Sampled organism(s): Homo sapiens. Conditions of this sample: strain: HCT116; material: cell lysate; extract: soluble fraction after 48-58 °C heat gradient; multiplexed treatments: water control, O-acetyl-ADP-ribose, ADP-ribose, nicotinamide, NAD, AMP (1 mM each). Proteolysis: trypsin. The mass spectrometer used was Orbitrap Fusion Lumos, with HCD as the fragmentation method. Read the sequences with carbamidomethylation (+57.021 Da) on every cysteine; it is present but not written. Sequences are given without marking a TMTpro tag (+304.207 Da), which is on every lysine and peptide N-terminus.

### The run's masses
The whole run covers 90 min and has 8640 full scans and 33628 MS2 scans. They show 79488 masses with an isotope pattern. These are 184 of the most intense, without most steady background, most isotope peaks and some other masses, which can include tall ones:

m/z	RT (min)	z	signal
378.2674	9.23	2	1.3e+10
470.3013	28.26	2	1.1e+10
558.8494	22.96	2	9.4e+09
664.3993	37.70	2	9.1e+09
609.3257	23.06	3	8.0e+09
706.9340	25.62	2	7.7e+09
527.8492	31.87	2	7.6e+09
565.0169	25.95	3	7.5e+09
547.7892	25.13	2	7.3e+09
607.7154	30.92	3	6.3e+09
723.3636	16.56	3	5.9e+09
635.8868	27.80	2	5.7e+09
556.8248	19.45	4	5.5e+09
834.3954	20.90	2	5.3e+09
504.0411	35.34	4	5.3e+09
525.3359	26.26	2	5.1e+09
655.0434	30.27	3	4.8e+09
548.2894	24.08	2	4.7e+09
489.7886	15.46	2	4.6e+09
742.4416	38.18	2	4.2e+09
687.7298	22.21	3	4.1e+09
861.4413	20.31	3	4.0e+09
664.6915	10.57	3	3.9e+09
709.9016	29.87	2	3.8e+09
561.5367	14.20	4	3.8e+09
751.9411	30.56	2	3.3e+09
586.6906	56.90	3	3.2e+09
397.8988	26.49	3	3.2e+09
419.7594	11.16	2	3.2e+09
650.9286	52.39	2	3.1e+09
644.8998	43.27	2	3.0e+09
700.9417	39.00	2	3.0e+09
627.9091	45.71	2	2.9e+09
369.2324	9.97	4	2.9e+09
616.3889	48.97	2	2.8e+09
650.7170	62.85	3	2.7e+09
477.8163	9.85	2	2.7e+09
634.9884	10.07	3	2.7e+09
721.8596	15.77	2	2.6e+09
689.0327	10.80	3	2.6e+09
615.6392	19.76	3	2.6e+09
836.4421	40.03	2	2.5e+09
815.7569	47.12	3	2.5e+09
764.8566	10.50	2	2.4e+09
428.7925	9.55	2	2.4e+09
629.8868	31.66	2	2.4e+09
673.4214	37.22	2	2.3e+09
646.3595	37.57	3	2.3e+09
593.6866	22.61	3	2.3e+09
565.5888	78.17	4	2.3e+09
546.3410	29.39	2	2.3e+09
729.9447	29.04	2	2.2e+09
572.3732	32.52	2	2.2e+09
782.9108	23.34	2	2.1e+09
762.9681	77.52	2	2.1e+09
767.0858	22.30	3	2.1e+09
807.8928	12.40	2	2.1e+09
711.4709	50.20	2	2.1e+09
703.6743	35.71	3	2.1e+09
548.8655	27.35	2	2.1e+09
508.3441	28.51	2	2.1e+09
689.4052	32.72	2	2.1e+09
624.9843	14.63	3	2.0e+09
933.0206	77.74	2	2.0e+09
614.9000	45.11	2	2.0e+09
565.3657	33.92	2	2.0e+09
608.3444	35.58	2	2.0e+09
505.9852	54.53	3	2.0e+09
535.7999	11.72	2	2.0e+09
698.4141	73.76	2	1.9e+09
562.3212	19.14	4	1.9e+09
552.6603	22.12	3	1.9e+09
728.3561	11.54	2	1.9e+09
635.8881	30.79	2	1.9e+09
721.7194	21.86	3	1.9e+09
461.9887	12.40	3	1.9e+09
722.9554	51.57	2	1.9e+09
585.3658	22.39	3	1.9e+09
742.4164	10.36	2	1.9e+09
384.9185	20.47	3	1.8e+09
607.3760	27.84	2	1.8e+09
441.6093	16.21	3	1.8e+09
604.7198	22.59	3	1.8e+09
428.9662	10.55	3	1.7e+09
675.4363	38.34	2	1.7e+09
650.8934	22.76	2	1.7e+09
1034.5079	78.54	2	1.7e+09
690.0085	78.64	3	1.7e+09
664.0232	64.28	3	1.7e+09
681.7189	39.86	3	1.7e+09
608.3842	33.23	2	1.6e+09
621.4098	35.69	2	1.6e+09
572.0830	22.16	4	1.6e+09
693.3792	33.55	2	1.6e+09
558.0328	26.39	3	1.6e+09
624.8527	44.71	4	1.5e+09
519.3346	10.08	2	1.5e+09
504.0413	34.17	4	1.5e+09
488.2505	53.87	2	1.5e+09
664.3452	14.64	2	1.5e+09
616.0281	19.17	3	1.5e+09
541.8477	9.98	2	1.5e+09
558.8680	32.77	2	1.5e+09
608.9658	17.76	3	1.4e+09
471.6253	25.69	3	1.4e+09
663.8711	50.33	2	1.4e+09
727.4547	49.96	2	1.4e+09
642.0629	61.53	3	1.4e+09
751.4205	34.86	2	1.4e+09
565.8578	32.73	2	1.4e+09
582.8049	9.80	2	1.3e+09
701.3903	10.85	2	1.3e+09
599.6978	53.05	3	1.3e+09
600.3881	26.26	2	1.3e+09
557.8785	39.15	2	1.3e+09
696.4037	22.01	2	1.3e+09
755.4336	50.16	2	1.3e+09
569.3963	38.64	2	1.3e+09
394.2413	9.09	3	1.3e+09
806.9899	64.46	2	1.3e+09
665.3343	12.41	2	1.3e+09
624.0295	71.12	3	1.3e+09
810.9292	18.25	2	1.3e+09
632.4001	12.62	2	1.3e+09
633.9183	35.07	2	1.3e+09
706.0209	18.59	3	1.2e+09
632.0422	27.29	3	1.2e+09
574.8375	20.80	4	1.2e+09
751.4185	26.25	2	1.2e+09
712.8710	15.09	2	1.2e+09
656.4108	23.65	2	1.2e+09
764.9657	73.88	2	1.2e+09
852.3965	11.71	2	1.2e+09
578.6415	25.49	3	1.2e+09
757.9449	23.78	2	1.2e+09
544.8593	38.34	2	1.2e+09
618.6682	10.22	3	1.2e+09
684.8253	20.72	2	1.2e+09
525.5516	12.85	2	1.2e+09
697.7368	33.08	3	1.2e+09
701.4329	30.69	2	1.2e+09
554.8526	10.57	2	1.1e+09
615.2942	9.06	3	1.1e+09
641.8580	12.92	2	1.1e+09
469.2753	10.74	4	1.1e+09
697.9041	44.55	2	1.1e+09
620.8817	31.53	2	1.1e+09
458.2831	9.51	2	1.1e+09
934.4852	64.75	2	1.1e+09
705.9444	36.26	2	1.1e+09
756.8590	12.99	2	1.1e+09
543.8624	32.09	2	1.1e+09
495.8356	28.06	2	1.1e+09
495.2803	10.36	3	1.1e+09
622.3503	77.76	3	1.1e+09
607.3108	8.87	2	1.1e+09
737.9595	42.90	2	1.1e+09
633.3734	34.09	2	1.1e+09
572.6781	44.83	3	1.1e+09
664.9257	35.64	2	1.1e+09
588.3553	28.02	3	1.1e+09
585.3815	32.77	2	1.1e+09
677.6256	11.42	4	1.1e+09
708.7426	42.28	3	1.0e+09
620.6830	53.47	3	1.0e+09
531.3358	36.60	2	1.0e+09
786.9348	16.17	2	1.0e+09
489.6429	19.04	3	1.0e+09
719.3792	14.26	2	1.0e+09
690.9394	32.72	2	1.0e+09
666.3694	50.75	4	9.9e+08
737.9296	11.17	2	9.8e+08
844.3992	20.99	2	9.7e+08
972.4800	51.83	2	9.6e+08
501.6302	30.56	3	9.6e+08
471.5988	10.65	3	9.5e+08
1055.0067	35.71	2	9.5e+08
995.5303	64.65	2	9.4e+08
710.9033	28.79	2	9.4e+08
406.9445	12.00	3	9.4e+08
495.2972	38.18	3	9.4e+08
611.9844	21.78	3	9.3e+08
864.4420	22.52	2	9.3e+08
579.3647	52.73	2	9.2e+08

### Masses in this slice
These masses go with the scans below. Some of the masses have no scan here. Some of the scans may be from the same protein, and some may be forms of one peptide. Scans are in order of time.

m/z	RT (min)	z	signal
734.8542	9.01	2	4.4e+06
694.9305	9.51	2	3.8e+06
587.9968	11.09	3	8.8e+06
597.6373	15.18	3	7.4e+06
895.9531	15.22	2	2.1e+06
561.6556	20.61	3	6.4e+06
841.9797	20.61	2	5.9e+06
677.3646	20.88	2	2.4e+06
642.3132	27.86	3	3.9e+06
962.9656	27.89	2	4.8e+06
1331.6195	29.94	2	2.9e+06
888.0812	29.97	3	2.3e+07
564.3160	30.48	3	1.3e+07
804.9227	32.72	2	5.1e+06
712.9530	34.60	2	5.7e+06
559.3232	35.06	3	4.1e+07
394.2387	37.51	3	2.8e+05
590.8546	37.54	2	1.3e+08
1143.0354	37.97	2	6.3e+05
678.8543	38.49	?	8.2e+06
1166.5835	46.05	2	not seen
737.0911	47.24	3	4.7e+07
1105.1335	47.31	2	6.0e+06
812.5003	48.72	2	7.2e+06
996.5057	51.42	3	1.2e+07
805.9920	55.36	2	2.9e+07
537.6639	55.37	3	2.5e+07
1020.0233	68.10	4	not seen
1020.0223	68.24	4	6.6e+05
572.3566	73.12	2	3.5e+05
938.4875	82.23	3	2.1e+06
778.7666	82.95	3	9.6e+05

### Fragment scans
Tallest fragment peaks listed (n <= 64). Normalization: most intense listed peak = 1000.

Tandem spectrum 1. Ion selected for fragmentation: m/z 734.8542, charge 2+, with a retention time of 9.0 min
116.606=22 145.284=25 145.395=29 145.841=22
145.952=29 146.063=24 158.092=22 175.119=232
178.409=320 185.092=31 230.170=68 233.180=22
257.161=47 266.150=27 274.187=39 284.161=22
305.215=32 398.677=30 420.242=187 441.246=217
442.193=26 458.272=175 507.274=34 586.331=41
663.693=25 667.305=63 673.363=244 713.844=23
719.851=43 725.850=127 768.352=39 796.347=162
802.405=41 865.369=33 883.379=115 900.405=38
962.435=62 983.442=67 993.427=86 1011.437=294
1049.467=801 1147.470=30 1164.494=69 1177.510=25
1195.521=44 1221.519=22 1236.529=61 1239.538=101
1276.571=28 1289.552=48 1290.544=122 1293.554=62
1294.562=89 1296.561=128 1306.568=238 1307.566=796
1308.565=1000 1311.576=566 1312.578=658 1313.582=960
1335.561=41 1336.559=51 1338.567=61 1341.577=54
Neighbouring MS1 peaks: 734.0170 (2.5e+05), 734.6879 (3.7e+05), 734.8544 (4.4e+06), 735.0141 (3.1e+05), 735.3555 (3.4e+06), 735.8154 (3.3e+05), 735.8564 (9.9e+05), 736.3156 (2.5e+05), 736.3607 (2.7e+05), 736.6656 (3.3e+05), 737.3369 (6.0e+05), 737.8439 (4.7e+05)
Interpreted peaks: 175.119 is y1; 274.187 is y2; 458.272 is y4; 586.331 is y5; 673.363 is y6; 802.405 is y7; 962.435 is y8; 1049.467 is y9; 420.242 is b1; 507.274 is b2; 667.305 is b3; 796.347 is b4; 883.379 is b5; 1011.437 is b6; 1195.521 is b8; 158.092 is y1-NH3; 257.161 is y2-NH3; 441.246 is y4-NH3; 865.369 is b5-H2O; 993.427 is b6-H2O; 1177.510 is b8-H2O; 1276.571 is b9-H2O; 768.352 is a4; 983.442 is a6; 725.850 is p-H2O++; 266.150 is internal PSV-H2O; 284.161 is internal PSV; 442.193 is internal ESQP; 305.215 is intact tag
Shortlist:
* DSCESQPSVR (confidence 99%)

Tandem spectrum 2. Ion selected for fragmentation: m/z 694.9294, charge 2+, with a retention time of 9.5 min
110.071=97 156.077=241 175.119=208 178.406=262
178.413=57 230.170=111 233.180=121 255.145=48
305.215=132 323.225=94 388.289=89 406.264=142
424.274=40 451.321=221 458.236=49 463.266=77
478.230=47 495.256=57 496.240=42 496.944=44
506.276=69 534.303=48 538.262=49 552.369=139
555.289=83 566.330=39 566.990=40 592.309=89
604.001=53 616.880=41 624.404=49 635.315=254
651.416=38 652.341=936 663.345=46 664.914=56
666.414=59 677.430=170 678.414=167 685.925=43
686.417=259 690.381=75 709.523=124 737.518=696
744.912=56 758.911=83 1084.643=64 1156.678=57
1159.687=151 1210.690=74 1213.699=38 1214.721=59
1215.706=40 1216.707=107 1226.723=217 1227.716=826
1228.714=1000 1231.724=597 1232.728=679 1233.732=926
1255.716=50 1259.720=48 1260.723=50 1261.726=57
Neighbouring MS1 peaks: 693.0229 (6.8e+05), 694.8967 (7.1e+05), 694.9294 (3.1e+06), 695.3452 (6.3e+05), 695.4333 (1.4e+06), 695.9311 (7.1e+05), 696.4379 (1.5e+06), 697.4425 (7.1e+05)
Interpreted peaks: 175.119 is y1; 458.236 is y4; 555.289 is y5; 652.341 is y6; 737.518 is b1; 538.262 is y5-NH3; 635.315 is y6-NH3; 709.523 is a1; 685.925 is p-H2O++; 686.417 is p-NH3++; 478.230 is internal PPPGE; 305.215 is intact tag
Shortlist:
* KPPPGER (confidence 95%)

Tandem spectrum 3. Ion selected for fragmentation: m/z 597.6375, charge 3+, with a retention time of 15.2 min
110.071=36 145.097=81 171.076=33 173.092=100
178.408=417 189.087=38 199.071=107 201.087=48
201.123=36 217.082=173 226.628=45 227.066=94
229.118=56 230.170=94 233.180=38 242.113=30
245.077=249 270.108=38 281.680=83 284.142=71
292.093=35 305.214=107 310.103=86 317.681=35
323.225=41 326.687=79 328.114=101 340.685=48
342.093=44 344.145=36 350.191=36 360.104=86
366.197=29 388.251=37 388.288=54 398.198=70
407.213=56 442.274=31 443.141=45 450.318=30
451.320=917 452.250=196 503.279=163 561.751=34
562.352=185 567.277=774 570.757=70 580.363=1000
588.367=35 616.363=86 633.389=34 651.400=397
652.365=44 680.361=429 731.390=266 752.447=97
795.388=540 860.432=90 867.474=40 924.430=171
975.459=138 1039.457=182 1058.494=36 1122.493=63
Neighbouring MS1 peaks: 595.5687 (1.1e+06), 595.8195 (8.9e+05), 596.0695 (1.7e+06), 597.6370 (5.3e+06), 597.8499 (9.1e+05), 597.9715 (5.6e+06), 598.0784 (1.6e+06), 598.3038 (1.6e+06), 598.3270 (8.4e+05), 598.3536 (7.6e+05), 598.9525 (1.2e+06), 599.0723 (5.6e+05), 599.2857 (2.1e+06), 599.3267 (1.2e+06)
Interpreted peaks: 451.320 is y1; 580.363 is y2; 651.400 is y3; 752.447 is y4; 867.474 is y5; 452.250 is b1; 567.277 is b2; 680.361 is b3; 795.388 is b4; 924.430 is b5; 1039.457 is b6; 562.352 is y2-H2O; 281.680 is y2-H2O++; 633.389 is y3-H2O; 503.279 is b2-CH4SO; 616.363 is b3-CH4SO; 731.390 is b4-CH4SO; 860.432 is b5-CH4SO; 975.459 is b6-CH4SO; 1122.493 is b7-H2O; 652.365 is a3; 145.097 is internal TA-CO; 173.092 is internal TA; 189.087 is internal DT-CO; 199.071 is internal DT-H2O; 201.087 is internal AE; 201.123 is internal DL-CO; 217.082 is internal DT; 227.066 is internal DE-H2O; 229.118 is internal DL; 245.077 is internal DE; 342.093 is internal DED-H2O; 344.145 is internal DLD; 360.104 is internal DED; 305.214 is intact tag
Shortlist:
* M[Oxidation]DLDEDTAEK (confidence 99%)

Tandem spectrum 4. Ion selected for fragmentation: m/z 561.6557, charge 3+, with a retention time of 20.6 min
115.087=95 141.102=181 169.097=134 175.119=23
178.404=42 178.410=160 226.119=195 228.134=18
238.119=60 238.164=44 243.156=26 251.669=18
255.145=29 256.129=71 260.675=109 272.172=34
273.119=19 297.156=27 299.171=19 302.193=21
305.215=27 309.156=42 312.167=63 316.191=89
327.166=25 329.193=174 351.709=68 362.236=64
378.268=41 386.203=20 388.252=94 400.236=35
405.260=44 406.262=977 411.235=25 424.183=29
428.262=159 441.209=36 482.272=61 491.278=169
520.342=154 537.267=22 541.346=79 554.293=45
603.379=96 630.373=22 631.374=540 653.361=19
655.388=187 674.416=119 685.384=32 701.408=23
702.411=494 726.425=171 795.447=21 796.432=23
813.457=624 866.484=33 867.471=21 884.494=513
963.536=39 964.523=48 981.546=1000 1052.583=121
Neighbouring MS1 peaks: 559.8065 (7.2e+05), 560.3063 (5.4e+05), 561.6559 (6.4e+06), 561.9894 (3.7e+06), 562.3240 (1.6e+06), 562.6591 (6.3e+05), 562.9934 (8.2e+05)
Interpreted peaks: 175.119 is y1; 272.172 is y2; 329.193 is y3; 428.262 is y4; 541.346 is y5; 655.388 is y6; 726.425 is y7; 813.457 is y8; 884.494 is y9; 981.546 is y10; 491.278 is y10++; 1052.583 is y11; 406.262 is b1; 631.374 is b3; 702.411 is b4; 255.145 is y2-NH3; 312.167 is y3-NH3; 411.235 is y4-NH3; 795.447 is y8-H2O; 796.432 is y8-NH3; 866.484 is y9-H2O; 867.471 is y9-NH3; 963.536 is y10-H2O; 964.523 is y10-NH3; 482.272 is y10-H2O++; 685.384 is b4-NH3; 378.268 is a1; 603.379 is a3; 674.416 is a4; 141.102 is internal AP-CO; 169.097 is internal AP; 226.119 is internal PQ; 228.134 is internal NL; 238.119 is internal PAS-H2O; 256.129 is internal PAS; 273.119 is internal SAN; 297.156 is internal PQA; 299.171 is internal ANL; 327.166 is internal APAS; 386.203 is internal SANL; 441.209 is internal PASAN; 554.293 is internal PASANL; 305.215 is intact tag
Shortlist:
* TPQAPASANLVGPR (confidence 99%)

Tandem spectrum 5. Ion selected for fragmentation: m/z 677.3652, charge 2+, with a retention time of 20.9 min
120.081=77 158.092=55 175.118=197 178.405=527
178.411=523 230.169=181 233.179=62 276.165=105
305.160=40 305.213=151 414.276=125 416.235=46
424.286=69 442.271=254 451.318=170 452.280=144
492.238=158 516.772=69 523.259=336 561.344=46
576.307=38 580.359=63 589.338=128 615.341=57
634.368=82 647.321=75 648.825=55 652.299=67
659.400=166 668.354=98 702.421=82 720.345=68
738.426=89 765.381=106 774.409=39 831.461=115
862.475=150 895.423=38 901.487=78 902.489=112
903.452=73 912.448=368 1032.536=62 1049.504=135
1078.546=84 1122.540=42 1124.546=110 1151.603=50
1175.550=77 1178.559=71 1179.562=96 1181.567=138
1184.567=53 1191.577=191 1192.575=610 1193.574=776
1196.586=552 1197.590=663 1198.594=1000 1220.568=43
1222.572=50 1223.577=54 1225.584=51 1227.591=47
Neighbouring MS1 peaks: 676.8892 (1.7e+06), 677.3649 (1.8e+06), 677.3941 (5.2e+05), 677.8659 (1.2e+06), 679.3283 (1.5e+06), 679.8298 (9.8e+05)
Interpreted peaks: 175.118 is y1; 523.259 is y5; 652.299 is y6; 765.381 is y7; 912.448 is y8; 442.271 is b1; 589.338 is b2; 702.421 is b3; 831.461 is b4; 416.235 is b4++; 1032.536 is b7; 516.772 is b7++; 158.092 is y1-NH3; 305.160 is y2-NH3; 895.423 is y8-NH3; 414.276 is a1; 561.344 is a2; 668.354 is p-H2O++; 120.081 is Imm-F; 305.213 is intact tag
Shortlist:
* HFLESGGFR (confidence 99%)

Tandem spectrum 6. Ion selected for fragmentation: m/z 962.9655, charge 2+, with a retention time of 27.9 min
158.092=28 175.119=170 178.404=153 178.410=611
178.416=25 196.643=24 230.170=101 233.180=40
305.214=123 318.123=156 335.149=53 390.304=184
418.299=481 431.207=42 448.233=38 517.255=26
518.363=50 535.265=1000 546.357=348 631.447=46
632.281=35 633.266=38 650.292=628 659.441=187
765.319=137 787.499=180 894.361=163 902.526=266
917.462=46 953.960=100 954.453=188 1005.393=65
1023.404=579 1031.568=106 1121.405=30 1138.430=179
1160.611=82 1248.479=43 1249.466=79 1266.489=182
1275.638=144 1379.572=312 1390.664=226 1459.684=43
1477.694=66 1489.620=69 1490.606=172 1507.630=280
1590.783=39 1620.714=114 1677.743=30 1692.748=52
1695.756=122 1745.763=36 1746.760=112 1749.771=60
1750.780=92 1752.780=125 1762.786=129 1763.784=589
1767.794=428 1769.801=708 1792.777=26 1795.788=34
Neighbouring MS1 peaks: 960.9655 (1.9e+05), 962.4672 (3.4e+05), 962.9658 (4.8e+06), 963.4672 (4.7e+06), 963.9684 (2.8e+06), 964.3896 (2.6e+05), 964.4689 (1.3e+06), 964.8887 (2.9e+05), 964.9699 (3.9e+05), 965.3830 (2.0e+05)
Interpreted peaks: 175.119 is y1; 335.149 is y2; 448.233 is y3; 535.265 is y4; 650.292 is y5; 765.319 is y6; 894.361 is y7; 1023.404 is y8; 1138.430 is y9; 1266.489 is y10; 1379.572 is y11; 1507.630 is y12; 418.299 is b1; 546.357 is b2; 659.441 is b3; 787.499 is b4; 902.526 is b5; 1031.568 is b6; 1160.611 is b7; 1275.638 is b8; 1390.664 is b9; 1477.694 is b10; 1590.783 is b11; 158.092 is y1-NH3; 318.123 is y2-NH3; 431.207 is y3-NH3; 517.255 is y4-H2O; 632.281 is y5-H2O; 633.266 is y5-NH3; 1005.393 is y8-H2O; 1121.405 is y9-NH3; 1248.479 is y10-H2O; 1249.466 is y10-NH3; 1489.620 is y12-H2O; 1490.606 is y12-NH3; 1459.684 is b10-H2O; 390.304 is a1; 518.363 is a2; 631.447 is a3; 953.960 is p-H2O++; 954.453 is p-NH3++; 305.214 is intact tag
Shortlist:
* LQLQDEEDDSLCR (confidence 99%)

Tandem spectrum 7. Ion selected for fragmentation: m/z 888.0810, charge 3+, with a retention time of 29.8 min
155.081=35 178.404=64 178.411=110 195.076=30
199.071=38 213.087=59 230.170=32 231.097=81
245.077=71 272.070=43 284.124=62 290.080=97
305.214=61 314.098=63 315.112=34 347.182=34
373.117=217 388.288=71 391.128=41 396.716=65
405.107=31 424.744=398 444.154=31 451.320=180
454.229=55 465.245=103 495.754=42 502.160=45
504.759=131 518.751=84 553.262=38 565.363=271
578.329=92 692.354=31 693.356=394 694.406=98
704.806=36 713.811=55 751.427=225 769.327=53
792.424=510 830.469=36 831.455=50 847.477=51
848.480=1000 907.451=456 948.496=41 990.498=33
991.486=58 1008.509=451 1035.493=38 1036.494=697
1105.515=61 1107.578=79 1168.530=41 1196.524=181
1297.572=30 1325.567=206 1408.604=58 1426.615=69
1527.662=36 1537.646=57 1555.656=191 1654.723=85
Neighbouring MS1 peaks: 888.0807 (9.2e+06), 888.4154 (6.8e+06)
Interpreted peaks: 451.320 is y1; 565.363 is y2; 694.406 is y3; 751.427 is y4; 848.480 is y5; 424.744 is y5++; 1008.509 is y6; 504.759 is y6++; 1107.578 is y7; 465.245 is b1; 578.329 is b2; 693.356 is b3; 792.424 is b4; 907.451 is b5; 1036.494 is b6; 1196.524 is b7; 1325.567 is b8; 1426.615 is b9; 1555.656 is b10; 1654.723 is b11; 830.469 is y5-H2O; 831.455 is y5-NH3; 990.498 is y6-H2O; 991.486 is y6-NH3; 495.754 is y6-H2O++; 1408.604 is b9-H2O; 1537.646 is b10-H2O; 1168.530 is a7; 1297.572 is a8; 1527.662 is a10; 155.081 is internal PG; 213.087 is internal ET-H2O; 231.097 is internal ET; 245.077 is internal DE; 272.070 is internal EC-H2O; 284.124 is internal PGE; 290.080 is internal EC; 315.112 is internal CPG; 373.117 is internal CET-H2O; 391.128 is internal CET; 405.107 is internal DEC; 444.154 is internal CPGE; 305.214 is intact tag
Shortlist:
* CLDVDECETEVCPGENK (confidence 99%)

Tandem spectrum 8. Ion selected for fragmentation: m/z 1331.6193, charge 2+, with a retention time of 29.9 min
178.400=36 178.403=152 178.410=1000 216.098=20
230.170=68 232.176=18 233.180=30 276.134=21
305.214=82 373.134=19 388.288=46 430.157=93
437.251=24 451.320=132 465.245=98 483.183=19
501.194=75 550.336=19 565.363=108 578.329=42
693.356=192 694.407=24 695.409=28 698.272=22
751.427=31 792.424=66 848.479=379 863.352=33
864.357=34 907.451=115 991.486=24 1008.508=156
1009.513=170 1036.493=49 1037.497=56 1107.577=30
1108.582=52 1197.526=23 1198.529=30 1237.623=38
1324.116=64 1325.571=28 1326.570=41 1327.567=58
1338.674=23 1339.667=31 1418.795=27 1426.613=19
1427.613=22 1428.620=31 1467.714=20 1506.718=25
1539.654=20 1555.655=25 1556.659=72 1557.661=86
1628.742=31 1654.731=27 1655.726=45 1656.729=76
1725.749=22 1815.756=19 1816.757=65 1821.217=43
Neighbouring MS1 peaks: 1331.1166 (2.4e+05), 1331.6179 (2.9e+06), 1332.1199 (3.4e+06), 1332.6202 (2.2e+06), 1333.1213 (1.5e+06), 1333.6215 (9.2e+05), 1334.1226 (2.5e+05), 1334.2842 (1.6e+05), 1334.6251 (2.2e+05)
Same neutral mass as scan 7, at another charge and at about the same time. The peaks in common include that scan's b11, y1, y2, y3, y4, y5, y6 and y7.
Interpreted peaks: 451.320 is y1; 565.363 is y2; 694.407 is y3; 751.427 is y4; 848.479 is y5; 1008.508 is y6; 1107.577 is y7; 465.245 is b1; 578.329 is b2; 693.356 is b3; 792.424 is b4; 907.451 is b5; 1036.493 is b6; 1325.571 is b8; 1426.613 is b9; 1555.655 is b10; 1654.731 is b11; 991.486 is y6-NH3; 437.251 is a1; 550.336 is a2; 305.214 is intact tag; 1009.513 is y6 isotope; 1037.497 is b6 isotope; 1326.570 is b8 isotope; 1327.567 is b8 2nd isotope; 1427.613 is b9 isotope; 1428.620 is b9 2nd isotope; 1655.726 is b11 isotope; 1656.729 is b11 2nd isotope
Shortlist:
* CLDVDECETEVCPGENK (confidence 99%)

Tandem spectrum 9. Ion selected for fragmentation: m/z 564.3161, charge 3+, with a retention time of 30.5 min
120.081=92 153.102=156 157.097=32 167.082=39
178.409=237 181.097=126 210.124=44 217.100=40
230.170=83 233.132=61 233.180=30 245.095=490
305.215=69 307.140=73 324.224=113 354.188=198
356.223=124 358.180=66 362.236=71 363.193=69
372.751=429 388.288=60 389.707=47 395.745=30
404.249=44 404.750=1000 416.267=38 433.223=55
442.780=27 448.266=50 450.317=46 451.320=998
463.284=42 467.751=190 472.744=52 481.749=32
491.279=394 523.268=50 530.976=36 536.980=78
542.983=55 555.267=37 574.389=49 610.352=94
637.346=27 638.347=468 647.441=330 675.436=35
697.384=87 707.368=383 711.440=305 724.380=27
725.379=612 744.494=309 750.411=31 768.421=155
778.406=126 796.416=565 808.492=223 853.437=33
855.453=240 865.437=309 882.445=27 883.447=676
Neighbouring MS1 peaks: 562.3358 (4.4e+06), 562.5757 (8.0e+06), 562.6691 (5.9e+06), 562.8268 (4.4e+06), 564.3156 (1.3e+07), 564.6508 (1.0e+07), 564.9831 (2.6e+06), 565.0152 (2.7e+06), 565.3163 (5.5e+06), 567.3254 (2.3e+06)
Interpreted peaks: 451.320 is y1; 711.440 is y3; 356.223 is y3++; 808.492 is y4; 404.750 is y4++; 448.266 is y5++; 362.236 is b1; 491.279 is b2; 638.347 is b3; 725.379 is b4; 796.416 is b5; 883.447 is b6; 647.441 is y3-CH4SO; 324.224 is y3-CH4SO++; 744.494 is y4-CH4SO; 372.751 is y4-CH4SO++; 416.267 is y5-CH4SO++; 707.368 is b4-H2O; 778.406 is b5-H2O; 865.437 is b6-H2O; 463.284 is a2; 610.352 is a3; 697.384 is a4; 768.421 is a5; 855.453 is a6; 542.983 is p-CH4SO+++; 217.100 is internal PM[Oxidation]-CO; 245.095 is internal PM[Oxidation]; 358.180 is internal PM[Oxidation]L; 120.081 is Imm-F; 305.215 is intact tag
Shortlist:
* GEFSASPM[Oxidation]LK (confidence 99%)

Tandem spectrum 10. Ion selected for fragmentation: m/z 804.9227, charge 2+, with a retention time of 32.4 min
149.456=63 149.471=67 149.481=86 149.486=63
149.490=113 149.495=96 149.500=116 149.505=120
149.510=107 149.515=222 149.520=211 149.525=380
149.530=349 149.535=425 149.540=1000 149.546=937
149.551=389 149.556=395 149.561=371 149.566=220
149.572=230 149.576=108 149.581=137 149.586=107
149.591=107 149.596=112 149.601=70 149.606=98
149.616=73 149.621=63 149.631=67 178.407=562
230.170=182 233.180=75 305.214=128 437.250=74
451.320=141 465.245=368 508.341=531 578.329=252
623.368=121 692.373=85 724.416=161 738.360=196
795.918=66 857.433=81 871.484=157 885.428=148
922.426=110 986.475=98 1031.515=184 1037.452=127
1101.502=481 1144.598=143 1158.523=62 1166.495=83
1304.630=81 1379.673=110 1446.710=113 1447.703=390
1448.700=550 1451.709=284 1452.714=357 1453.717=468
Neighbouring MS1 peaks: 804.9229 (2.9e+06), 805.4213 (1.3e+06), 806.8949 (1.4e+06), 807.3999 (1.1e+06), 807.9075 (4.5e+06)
Interpreted peaks: 451.320 is y1; 871.484 is y5; 1031.515 is y6; 1144.598 is y7; 465.245 is b1; 578.329 is b2; 738.360 is b3; 1158.523 is b7; 437.250 is a1; 795.918 is p-H2O++; 305.214 is intact tag
Shortlist:
* CICAEGYK (confidence 70%)
* CICAEYGK (confidence 20%)

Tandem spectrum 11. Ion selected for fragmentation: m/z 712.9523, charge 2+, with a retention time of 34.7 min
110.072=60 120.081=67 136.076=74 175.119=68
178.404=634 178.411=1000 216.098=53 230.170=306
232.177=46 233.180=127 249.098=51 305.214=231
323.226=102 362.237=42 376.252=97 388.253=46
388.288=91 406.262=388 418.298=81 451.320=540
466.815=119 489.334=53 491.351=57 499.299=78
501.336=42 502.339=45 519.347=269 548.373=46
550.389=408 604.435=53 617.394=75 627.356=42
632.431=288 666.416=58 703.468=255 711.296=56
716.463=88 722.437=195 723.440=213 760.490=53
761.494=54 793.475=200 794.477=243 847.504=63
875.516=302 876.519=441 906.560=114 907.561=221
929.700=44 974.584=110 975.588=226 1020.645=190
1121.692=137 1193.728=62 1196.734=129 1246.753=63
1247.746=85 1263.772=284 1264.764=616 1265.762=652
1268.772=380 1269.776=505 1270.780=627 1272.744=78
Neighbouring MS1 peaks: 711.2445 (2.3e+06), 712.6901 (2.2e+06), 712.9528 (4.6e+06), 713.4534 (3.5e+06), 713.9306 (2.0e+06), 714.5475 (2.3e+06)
Interpreted peaks: 451.320 is y1; 550.389 is y2; 722.437 is y4; 793.475 is y5; 906.560 is y6; 406.262 is b1; 519.347 is b2; 632.431 is b3; 703.468 is b4; 760.490 is b5; 875.516 is b6; 974.584 is b7; 501.336 is b2-H2O; 491.351 is a2; 604.435 is a3; 305.214 is intact tag
Shortlist:
* TILAGDVK (confidence 99%)

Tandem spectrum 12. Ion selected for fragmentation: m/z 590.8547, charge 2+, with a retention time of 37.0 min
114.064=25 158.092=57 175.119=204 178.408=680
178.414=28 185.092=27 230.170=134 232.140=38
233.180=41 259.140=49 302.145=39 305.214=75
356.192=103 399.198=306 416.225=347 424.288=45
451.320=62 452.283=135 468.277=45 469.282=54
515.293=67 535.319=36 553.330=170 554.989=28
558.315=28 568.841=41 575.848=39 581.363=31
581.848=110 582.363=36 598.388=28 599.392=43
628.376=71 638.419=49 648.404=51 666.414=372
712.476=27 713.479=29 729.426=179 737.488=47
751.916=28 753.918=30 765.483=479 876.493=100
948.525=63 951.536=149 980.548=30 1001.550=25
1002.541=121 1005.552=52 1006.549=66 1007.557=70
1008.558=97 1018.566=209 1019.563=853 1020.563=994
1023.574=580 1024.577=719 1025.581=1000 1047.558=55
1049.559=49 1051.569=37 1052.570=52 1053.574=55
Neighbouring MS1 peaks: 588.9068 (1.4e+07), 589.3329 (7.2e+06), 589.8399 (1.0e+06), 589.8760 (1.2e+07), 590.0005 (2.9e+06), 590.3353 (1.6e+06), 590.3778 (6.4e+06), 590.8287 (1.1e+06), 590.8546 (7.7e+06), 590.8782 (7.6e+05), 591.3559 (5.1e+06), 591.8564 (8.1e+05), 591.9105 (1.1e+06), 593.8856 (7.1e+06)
Interpreted peaks: 175.119 is y1; 232.140 is y2; 416.225 is y4; 515.293 is y5; 628.376 is y6; 729.426 is y7; 452.283 is b1; 553.330 is b2; 666.414 is b3; 765.483 is b4; 158.092 is y1-NH3; 302.145 is y3-NH3; 399.198 is y4-NH3; 535.319 is b2-H2O; 648.404 is b3-H2O; 424.288 is a1; 638.419 is a3; 737.488 is a4; 581.848 is p-H2O++; 305.214 is intact tag
Shortlist:
* FTLVPSGR (confidence 99%)

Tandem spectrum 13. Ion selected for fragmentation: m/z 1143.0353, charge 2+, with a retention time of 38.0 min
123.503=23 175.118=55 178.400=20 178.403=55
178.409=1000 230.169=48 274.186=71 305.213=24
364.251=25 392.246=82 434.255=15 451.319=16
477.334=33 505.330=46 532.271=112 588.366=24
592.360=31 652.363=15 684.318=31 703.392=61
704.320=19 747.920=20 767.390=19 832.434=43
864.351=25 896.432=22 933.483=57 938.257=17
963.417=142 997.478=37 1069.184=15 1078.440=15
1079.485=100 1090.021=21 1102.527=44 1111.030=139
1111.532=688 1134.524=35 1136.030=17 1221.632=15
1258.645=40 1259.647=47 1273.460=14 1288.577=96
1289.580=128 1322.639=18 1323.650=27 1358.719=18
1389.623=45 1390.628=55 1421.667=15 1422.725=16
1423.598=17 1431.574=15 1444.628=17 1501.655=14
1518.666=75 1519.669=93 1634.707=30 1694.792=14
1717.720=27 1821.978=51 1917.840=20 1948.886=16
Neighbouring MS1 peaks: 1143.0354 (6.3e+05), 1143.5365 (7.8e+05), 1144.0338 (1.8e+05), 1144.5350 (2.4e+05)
Interpreted peaks: 175.118 is y1; 274.186 is y2; 532.271 is y4; 704.320 is y6; 864.351 is y7; 963.417 is y8; 1078.440 is y9; 1288.577 is y11; 1389.623 is y12; 1518.666 is y13; 392.246 is b1; 505.330 is b2; 652.363 is b3; 767.390 is b4; 896.432 is b5; 997.478 is b6; 1322.639 is b9; 1501.655 is y13-NH3; 588.366 is b3-CH4SO; 703.392 is b4-CH4SO; 832.434 is b5-CH4SO; 933.483 is b6-CH4SO; 1258.645 is b9-CH4SO; 364.251 is a1; 477.334 is a2; 1111.030 is p-CH4SO++; 1134.524 is p-NH3++; 305.213 is intact tag; 1259.647 is b9-CH4SO isotope; 1289.580 is y11 isotope; 1323.650 is b9 isotope; 1390.628 is y12 isotope; 1519.669 is y13 isotope
Shortlist:
* SLM[Oxidation]DETPLDVCGDEEVR (confidence 99%)

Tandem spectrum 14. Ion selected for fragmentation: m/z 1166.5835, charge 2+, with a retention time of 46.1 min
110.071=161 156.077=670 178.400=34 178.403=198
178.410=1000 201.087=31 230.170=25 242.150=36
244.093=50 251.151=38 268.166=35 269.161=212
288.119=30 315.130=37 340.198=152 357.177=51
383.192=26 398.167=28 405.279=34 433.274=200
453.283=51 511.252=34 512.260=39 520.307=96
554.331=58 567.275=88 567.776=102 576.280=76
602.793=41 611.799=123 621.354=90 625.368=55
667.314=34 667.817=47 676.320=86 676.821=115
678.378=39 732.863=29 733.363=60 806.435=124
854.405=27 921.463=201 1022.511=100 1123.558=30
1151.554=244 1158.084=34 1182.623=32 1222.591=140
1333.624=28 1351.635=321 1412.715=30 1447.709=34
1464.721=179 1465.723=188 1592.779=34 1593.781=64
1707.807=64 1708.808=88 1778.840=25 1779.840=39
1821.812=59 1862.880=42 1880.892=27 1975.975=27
Interpreted peaks: 156.077 is y1; 269.161 is y2; 340.198 is y3; 453.283 is y4; 554.331 is y5; 625.368 is y6; 433.274 is b1; 520.307 is b2; 621.354 is b3; 678.378 is b4; 806.435 is b5; 921.463 is b6; 1022.511 is b7; 1151.554 is b8; 1222.591 is b9; 1351.635 is b10; 1464.721 is b11; 1592.779 is b12; 1707.807 is b13; 1778.840 is b14; 251.151 is y2-H2O; 1333.624 is b10-H2O; 405.279 is a1; 1123.558 is a8; 201.087 is internal EA; 242.150 is internal LQ; 244.093 is internal QD; 288.119 is internal DAT; 315.130 is internal QDA; 357.177 is internal LQD; 110.071 is Imm-H; 1465.723 is b11 isotope; 1593.781 is b12 isotope; 1708.808 is b13 isotope; 1779.840 is b14 isotope
Shortlist:
* QSTGQDTEAELQDATLALH (confidence 99%)

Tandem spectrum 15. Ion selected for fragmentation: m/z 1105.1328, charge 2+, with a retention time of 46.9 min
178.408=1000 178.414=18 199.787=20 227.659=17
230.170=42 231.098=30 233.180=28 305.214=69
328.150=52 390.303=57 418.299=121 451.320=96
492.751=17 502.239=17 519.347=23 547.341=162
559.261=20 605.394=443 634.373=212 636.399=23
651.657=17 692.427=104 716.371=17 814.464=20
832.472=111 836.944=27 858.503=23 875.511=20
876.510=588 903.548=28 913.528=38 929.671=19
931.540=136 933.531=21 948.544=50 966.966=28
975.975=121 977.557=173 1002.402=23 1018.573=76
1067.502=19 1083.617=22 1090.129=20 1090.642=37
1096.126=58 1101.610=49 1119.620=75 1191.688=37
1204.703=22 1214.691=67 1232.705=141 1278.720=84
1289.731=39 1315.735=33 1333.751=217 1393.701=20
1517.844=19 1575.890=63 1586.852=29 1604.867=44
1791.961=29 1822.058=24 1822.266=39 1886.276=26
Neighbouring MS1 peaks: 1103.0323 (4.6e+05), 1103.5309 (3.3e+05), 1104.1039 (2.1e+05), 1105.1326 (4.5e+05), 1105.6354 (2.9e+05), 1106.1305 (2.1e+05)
Interpreted peaks: 451.320 is y1; 605.394 is y3; 692.427 is y4; 876.510 is y6; 977.557 is y7; 1090.642 is y8; 1191.688 is y9; 1278.720 is y10; 1575.890 is y13; 1791.961 is y15; 418.299 is b1; 547.341 is b2; 634.373 is b3; 832.472 is b5; 931.540 is b6; 1018.573 is b7; 1119.620 is b8; 1232.705 is b9; 1333.751 is b10; 1517.844 is b12; 1604.867 is b13; 858.503 is y6-H2O; 814.464 is b5-H2O; 913.528 is b6-H2O; 1101.610 is b8-H2O; 1214.691 is b9-H2O; 1315.735 is b10-H2O; 1586.852 is b13-H2O; 390.303 is a1; 519.347 is a2; 903.548 is a6; 1204.703 is a9; 1096.126 is p-H2O++; 305.214 is intact tag
Shortlist:
* LESPTVSTLTPSSPGK (confidence 99%)

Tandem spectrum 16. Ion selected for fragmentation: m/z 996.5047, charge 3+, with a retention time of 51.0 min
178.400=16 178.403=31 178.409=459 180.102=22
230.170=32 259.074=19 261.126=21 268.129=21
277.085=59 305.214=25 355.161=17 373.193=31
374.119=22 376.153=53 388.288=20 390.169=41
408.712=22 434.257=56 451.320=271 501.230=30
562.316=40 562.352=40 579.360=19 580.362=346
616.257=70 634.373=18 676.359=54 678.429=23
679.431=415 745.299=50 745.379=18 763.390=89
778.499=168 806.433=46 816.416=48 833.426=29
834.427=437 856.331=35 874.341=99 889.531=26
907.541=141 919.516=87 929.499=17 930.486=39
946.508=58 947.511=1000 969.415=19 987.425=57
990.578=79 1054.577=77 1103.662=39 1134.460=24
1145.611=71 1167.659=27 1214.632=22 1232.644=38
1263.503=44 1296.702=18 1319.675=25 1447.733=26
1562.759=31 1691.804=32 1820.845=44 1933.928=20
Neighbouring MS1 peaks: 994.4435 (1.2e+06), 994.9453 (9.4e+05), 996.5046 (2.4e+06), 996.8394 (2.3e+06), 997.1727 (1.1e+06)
Interpreted peaks: 451.320 is y1; 580.362 is y2; 679.431 is y3; 778.499 is y4; 907.541 is y5; 1054.577 is y6; 1167.659 is y7; 1296.702 is y8; 434.257 is b1; 562.316 is b2; 676.359 is b3; 763.390 is b4; 834.427 is b5; 947.511 is b6; 1145.611 is b8; 1232.644 is b9; 1319.675 is b10; 1447.733 is b11; 1562.759 is b12; 1691.804 is b13; 1820.845 is b14; 1933.928 is b15; 562.352 is y2-H2O; 889.531 is y5-H2O; 990.578 is y6-CH4SO; 1103.662 is y7-CH4SO; 745.379 is b4-H2O; 816.416 is b5-H2O; 929.499 is b6-H2O; 930.486 is b6-NH3; 1214.632 is b9-H2O; 806.433 is a5; 919.516 is a6; 259.074 is internal M[Oxidation]E-H2O; 261.126 is internal LM[Oxidation]; 277.085 is internal M[Oxidation]E; 374.119 is internal DEE; 376.153 is internal M[Oxidation]EV; 390.169 is internal ELM[Oxidation]; 501.230 is internal PTSSQ; 616.257 is internal PTSSQD; 305.214 is intact tag
Shortlist:
* EQNSALPTSSQDEELM[Oxidation]EVVEK (confidence 99%)

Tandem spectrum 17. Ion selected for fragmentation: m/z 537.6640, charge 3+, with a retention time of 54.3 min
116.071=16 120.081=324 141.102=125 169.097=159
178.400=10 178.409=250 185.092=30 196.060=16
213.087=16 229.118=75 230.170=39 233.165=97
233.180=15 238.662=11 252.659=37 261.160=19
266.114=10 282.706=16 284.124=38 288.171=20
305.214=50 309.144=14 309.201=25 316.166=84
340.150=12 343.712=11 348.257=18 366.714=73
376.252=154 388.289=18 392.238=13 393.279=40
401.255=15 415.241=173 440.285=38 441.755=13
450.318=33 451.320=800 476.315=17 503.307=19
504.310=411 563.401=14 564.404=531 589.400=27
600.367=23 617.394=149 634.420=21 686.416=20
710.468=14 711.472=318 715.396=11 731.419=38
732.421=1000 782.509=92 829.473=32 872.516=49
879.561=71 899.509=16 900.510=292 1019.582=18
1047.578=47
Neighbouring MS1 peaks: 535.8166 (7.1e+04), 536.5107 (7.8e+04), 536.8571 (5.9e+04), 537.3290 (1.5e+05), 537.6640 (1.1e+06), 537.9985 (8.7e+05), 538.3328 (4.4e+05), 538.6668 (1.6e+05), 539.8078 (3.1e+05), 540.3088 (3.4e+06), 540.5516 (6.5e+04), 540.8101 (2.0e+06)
Interpreted peaks: 451.320 is y1; 564.404 is y2; 282.706 is y2++; 711.472 is y3; 782.509 is y4; 879.561 is y5; 440.285 is y5++; 376.252 is b1; 504.310 is b2; 617.394 is b3; 732.421 is b4; 829.473 is b5; 900.510 is b6; 1047.578 is b7; 600.367 is b3-NH3; 715.396 is b4-NH3; 348.257 is a1; 476.315 is a2; 589.400 is a3; 872.516 is a6; 1019.582 is a7; 141.102 is internal PA-CO; 169.097 is internal PA; 185.092 is internal DP-CO; 213.087 is internal DP; 229.118 is internal LD; 233.165 is internal FI-CO; 261.160 is internal FI; 284.124 is internal DPA; 316.166 is internal PAF; 120.081 is Imm-F; 305.214 is intact tag
Shortlist:
* AQLDPAFIK (confidence 99%)

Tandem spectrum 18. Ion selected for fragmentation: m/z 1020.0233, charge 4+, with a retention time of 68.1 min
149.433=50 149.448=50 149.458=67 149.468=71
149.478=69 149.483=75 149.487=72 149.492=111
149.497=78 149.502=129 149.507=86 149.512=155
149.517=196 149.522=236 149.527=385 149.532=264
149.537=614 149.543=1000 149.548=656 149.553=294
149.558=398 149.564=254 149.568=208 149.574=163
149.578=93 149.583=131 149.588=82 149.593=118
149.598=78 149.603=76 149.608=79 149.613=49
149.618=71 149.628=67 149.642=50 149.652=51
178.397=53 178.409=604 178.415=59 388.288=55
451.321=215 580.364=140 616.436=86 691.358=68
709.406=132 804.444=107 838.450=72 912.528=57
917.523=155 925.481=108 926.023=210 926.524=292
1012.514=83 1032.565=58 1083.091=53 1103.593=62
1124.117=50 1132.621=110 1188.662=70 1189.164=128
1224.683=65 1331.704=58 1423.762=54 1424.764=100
Interpreted peaks: 451.321 is y1; 580.364 is y2; 709.406 is y3; 838.450 is y4; 925.481 is y5; 1012.514 is y6; 691.358 is b3; 804.444 is b4; 917.523 is b5; 1103.593 is b7; 1331.704 is b9; 926.023 is b11++; 1188.662 is b16++; 926.524 is b11++ isotope; 1189.164 is b16++ isotope
Shortlist:
* QEELLGELDSKPDTVIAN[Deamidated]GEDTTSSEEEK (confidence 90%)

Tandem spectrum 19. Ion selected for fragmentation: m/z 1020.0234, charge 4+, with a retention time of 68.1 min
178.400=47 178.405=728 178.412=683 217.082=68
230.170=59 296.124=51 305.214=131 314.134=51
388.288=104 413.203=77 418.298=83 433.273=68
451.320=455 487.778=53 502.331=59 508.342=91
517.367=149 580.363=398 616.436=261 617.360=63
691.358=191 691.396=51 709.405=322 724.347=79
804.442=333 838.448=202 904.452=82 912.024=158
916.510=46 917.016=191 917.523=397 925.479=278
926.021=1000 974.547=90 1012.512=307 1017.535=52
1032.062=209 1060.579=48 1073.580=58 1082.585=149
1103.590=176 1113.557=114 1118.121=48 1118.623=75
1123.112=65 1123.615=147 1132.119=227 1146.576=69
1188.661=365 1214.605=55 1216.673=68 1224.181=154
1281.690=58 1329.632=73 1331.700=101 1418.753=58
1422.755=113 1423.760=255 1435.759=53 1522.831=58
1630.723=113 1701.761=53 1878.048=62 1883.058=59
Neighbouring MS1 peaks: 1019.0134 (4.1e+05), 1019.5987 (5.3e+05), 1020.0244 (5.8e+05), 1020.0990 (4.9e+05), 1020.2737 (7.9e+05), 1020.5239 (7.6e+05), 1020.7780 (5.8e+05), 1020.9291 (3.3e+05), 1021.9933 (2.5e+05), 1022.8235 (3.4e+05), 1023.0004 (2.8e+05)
The same precursor as scan 18 and at about the same time. The peaks in common include that scan's b11++, b16++, y1, y2, y3, y4, y5 and y6.
Interpreted peaks: 451.320 is y1; 580.363 is y2; 709.405 is y3; 838.448 is y4; 925.479 is y5; 1012.512 is y6; 1113.557 is y7; 1214.605 is y8; 1329.632 is y9; 1630.723 is y12; 1701.761 is y13; 433.273 is b1; 691.358 is b3; 804.442 is b4; 917.523 is b5; 974.547 is b6; 1103.590 is b7; 1216.673 is b8; 1331.700 is b9; 926.021 is b11++; 1032.062 is b13++; 1082.585 is b14++; 1132.119 is b15++; 1188.661 is b16++; 1224.181 is b17++; 1281.690 is b18++; 691.396 is y3-H2O; 917.016 is b11-H2O++; 1073.580 is b14-H2O++; 1123.112 is b15-H2O++; 1123.615 is b15-NH3++; 217.082 is internal DT; 296.124 is internal PDT-H2O; 314.134 is internal PDT; 413.203 is internal PDTV; 305.214 is intact tag
Shortlist:
* QEELLGELDSKPDTVIAN[Deamidated]GEDTTSSEEEK (confidence 98%)

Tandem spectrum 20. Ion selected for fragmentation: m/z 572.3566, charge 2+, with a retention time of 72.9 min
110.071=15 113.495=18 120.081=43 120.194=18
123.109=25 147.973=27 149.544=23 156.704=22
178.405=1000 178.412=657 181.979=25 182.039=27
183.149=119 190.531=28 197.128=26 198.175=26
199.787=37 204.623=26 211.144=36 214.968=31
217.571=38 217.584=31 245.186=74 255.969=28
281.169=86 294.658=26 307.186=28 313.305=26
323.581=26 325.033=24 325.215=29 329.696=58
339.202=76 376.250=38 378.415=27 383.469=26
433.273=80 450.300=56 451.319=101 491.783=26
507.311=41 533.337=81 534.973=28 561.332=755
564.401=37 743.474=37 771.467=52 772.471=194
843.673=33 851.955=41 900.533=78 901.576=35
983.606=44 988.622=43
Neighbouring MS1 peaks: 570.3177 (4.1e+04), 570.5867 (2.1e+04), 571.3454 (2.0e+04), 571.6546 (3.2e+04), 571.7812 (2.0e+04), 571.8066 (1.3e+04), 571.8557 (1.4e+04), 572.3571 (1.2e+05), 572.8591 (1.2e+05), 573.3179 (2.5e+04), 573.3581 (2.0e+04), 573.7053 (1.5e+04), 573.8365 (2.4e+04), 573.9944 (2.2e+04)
Interpreted peaks: 245.186 is y2; 376.250 is b1; 433.273 is b2; 561.332 is b3; 771.467 is b5; 533.337 is a3; 743.474 is a5; 339.202 is internal QPL
Shortlist:
* AGQPLQLL (confidence 95%)

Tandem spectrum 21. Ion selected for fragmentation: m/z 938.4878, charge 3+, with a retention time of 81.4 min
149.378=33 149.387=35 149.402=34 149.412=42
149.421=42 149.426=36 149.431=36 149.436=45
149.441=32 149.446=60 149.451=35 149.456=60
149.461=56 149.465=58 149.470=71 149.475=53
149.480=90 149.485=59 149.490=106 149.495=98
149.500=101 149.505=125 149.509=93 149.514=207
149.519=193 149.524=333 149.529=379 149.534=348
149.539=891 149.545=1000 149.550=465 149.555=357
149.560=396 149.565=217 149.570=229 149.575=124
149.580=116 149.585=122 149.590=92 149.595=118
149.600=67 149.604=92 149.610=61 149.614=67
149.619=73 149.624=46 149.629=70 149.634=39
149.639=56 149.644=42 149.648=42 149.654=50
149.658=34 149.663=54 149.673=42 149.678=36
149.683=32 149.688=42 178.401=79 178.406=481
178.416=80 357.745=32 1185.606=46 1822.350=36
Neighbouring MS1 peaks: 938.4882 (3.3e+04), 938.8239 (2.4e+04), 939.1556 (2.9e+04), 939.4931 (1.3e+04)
Interpreted peaks: 1185.606 is y8
Shortlist:
* INPIYDALSYSSPSDSYQGK (confidence 60%)

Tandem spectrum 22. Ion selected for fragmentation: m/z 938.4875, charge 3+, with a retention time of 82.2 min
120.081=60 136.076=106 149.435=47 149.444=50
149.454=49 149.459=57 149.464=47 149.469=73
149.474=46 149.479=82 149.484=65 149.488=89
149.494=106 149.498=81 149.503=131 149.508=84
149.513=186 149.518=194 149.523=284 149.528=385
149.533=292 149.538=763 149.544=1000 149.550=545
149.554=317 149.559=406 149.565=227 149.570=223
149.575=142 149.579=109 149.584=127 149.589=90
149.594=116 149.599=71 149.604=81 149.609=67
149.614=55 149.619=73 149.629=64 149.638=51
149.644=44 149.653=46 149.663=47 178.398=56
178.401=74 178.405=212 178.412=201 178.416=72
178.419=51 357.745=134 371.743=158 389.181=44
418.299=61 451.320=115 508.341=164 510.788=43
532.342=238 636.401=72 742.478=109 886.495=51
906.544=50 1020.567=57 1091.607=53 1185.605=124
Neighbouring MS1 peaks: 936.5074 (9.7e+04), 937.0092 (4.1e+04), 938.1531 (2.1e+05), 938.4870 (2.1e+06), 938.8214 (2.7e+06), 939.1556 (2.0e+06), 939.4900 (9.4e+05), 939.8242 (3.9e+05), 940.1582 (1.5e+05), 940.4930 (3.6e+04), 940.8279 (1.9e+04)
Interpreted peaks: 451.320 is y1; 508.341 is y2; 636.401 is y3; 886.495 is y5; 1185.605 is y8; 418.299 is b1; 532.342 is b2; 742.478 is b4; 1020.567 is b6; 1091.607 is b7; 136.076 is Imm-Y
Shortlist:
* INPIYDALSYSSPSDSYQGK (confidence 90%)

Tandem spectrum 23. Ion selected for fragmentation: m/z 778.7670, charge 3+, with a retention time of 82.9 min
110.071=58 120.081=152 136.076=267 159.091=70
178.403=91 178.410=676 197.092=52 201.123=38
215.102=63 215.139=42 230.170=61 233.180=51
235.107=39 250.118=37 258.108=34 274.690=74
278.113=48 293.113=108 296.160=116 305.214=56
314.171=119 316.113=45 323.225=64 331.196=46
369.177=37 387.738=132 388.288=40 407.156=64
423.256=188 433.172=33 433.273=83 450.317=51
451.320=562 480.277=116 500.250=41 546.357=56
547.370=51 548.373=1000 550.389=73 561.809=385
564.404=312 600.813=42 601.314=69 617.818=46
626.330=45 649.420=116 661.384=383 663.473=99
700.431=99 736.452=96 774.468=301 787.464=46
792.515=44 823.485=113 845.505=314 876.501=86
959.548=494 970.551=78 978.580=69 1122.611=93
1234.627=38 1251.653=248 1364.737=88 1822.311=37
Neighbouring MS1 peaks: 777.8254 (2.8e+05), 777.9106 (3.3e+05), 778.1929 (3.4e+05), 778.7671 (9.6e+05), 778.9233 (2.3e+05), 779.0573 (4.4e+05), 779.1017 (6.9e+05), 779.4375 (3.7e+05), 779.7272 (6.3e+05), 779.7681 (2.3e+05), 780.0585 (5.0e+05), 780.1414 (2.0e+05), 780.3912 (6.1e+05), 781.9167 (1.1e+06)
Interpreted peaks: 451.320 is y1; 548.373 is y2; 274.690 is y2++; 649.420 is y3; 736.452 is y4; 823.485 is y5; 970.551 is y6; 433.273 is b1; 546.357 is b2; 661.384 is b3; 774.468 is b4; 845.505 is b5; 959.548 is b6; 1122.611 is b7; 1251.653 is b8; 1364.737 is b9; 1234.627 is b8-NH3; 235.107 is internal FS; 250.118 is internal NY-CO; 278.113 is internal NY; 293.113 is internal YE; 407.156 is internal NYE; 120.081 is Imm-F; 136.076 is Imm-Y; 305.214 is intact tag
Shortlist:
* QLDIANYELFSSTPK (confidence 99%)

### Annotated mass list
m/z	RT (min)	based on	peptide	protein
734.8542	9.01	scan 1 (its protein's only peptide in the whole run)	DSCESQPSVR	HBS1L (rests on one peptide)
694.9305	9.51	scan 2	KPPPGER	SRRM2
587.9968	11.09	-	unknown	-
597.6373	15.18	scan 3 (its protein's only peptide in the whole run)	M[Oxidation]DLDEDTAEK	HSD17B7 (rests on one peptide)
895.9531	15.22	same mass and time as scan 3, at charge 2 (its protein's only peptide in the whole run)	M[Oxidation]DLDEDTAEK	HSD17B7 (rests on one peptide)
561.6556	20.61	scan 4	TPQAPASANLVGPR	SRRM2
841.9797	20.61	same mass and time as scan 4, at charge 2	TPQAPASANLVGPR	SRRM2
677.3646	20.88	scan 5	HFLESGGFR	PYCR2
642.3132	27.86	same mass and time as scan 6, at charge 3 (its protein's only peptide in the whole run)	LQLQDEEDDSLCR	RNF34 (rests on one peptide)
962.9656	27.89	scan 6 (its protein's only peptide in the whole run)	LQLQDEEDDSLCR	RNF34 (rests on one peptide)
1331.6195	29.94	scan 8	CLDVDECETEVCPGENK	CRELD1
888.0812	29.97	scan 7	CLDVDECETEVCPGENK	CRELD1
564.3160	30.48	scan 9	GEFSASPM[Oxidation]LK	SRRM2
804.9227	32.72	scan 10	CICAEGYK (uncertain)	CRELD1, if the peptide is right
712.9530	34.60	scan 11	TILAGDVK	IRF2BP2 (or a close relative)
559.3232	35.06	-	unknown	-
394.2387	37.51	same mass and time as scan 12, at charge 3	FTLVPSGR	NECTIN2
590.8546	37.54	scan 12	FTLVPSGR	NECTIN2
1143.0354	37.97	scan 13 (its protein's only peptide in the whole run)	SLM[Oxidation]DETPLDVCGDEEVR	PPP1R16A (rests on one peptide)
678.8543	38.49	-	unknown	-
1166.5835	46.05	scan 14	QSTGQDTEAELQDATLALH	NECTIN2
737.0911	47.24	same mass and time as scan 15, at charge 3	LESPTVSTLTPSSPGK	PYCR2
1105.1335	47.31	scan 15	LESPTVSTLTPSSPGK	PYCR2
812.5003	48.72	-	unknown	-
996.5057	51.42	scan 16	EQNSALPTSSQDEELM[Oxidation]EVVEK	SRRM2
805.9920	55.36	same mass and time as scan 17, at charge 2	AQLDPAFIK	MPST
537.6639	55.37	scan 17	AQLDPAFIK	MPST
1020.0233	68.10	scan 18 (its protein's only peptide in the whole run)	QEELLGELDSKPDTVIAN[Deamidated]GEDTTSSEEEK	URI1 (rests on one peptide)
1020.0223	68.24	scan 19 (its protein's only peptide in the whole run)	QEELLGELDSKPDTVIAN[Deamidated]GEDTTSSEEEK	URI1 (rests on one peptide)
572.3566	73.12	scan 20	AGQPLQLL	MPST
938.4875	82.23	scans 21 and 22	INPIYDALSYSSPSDSYQGK	NECTIN2
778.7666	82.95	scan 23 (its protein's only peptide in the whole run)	QLDIANYELFSSTPK	SUCO (rests on one peptide)

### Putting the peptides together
- Scans 2, 4, 9 and 16: 4 peptides of Serine/arginine repetitive matrix protein 2 (SRRM2, Q9UQ35). These scans cover residues 1119-1128, 1224-1244, 2329-2342 and 2667-2673 of its 2752 residues.
- Scans 5 and 15: 2 peptides of Pyrroline-5-carboxylate reductase 2 (PYCR2, Q96C36). These scans cover residues 243-251 and 292-307 of its 320 residues.
- Scans 12, 14 and 22: 3 peptides of Nectin-2 (NECTIN2, Q92692). These scans cover residues 110-128, 223-230 and 509-528 of its 538 residues. Scan 21 may belong here too.
- Scans 17 and 20: 2 peptides of 3-mercaptopyruvate sulfurtransferase (MPST, P25325). These scans cover residues 25-32 and 156-164 of its 297 residues.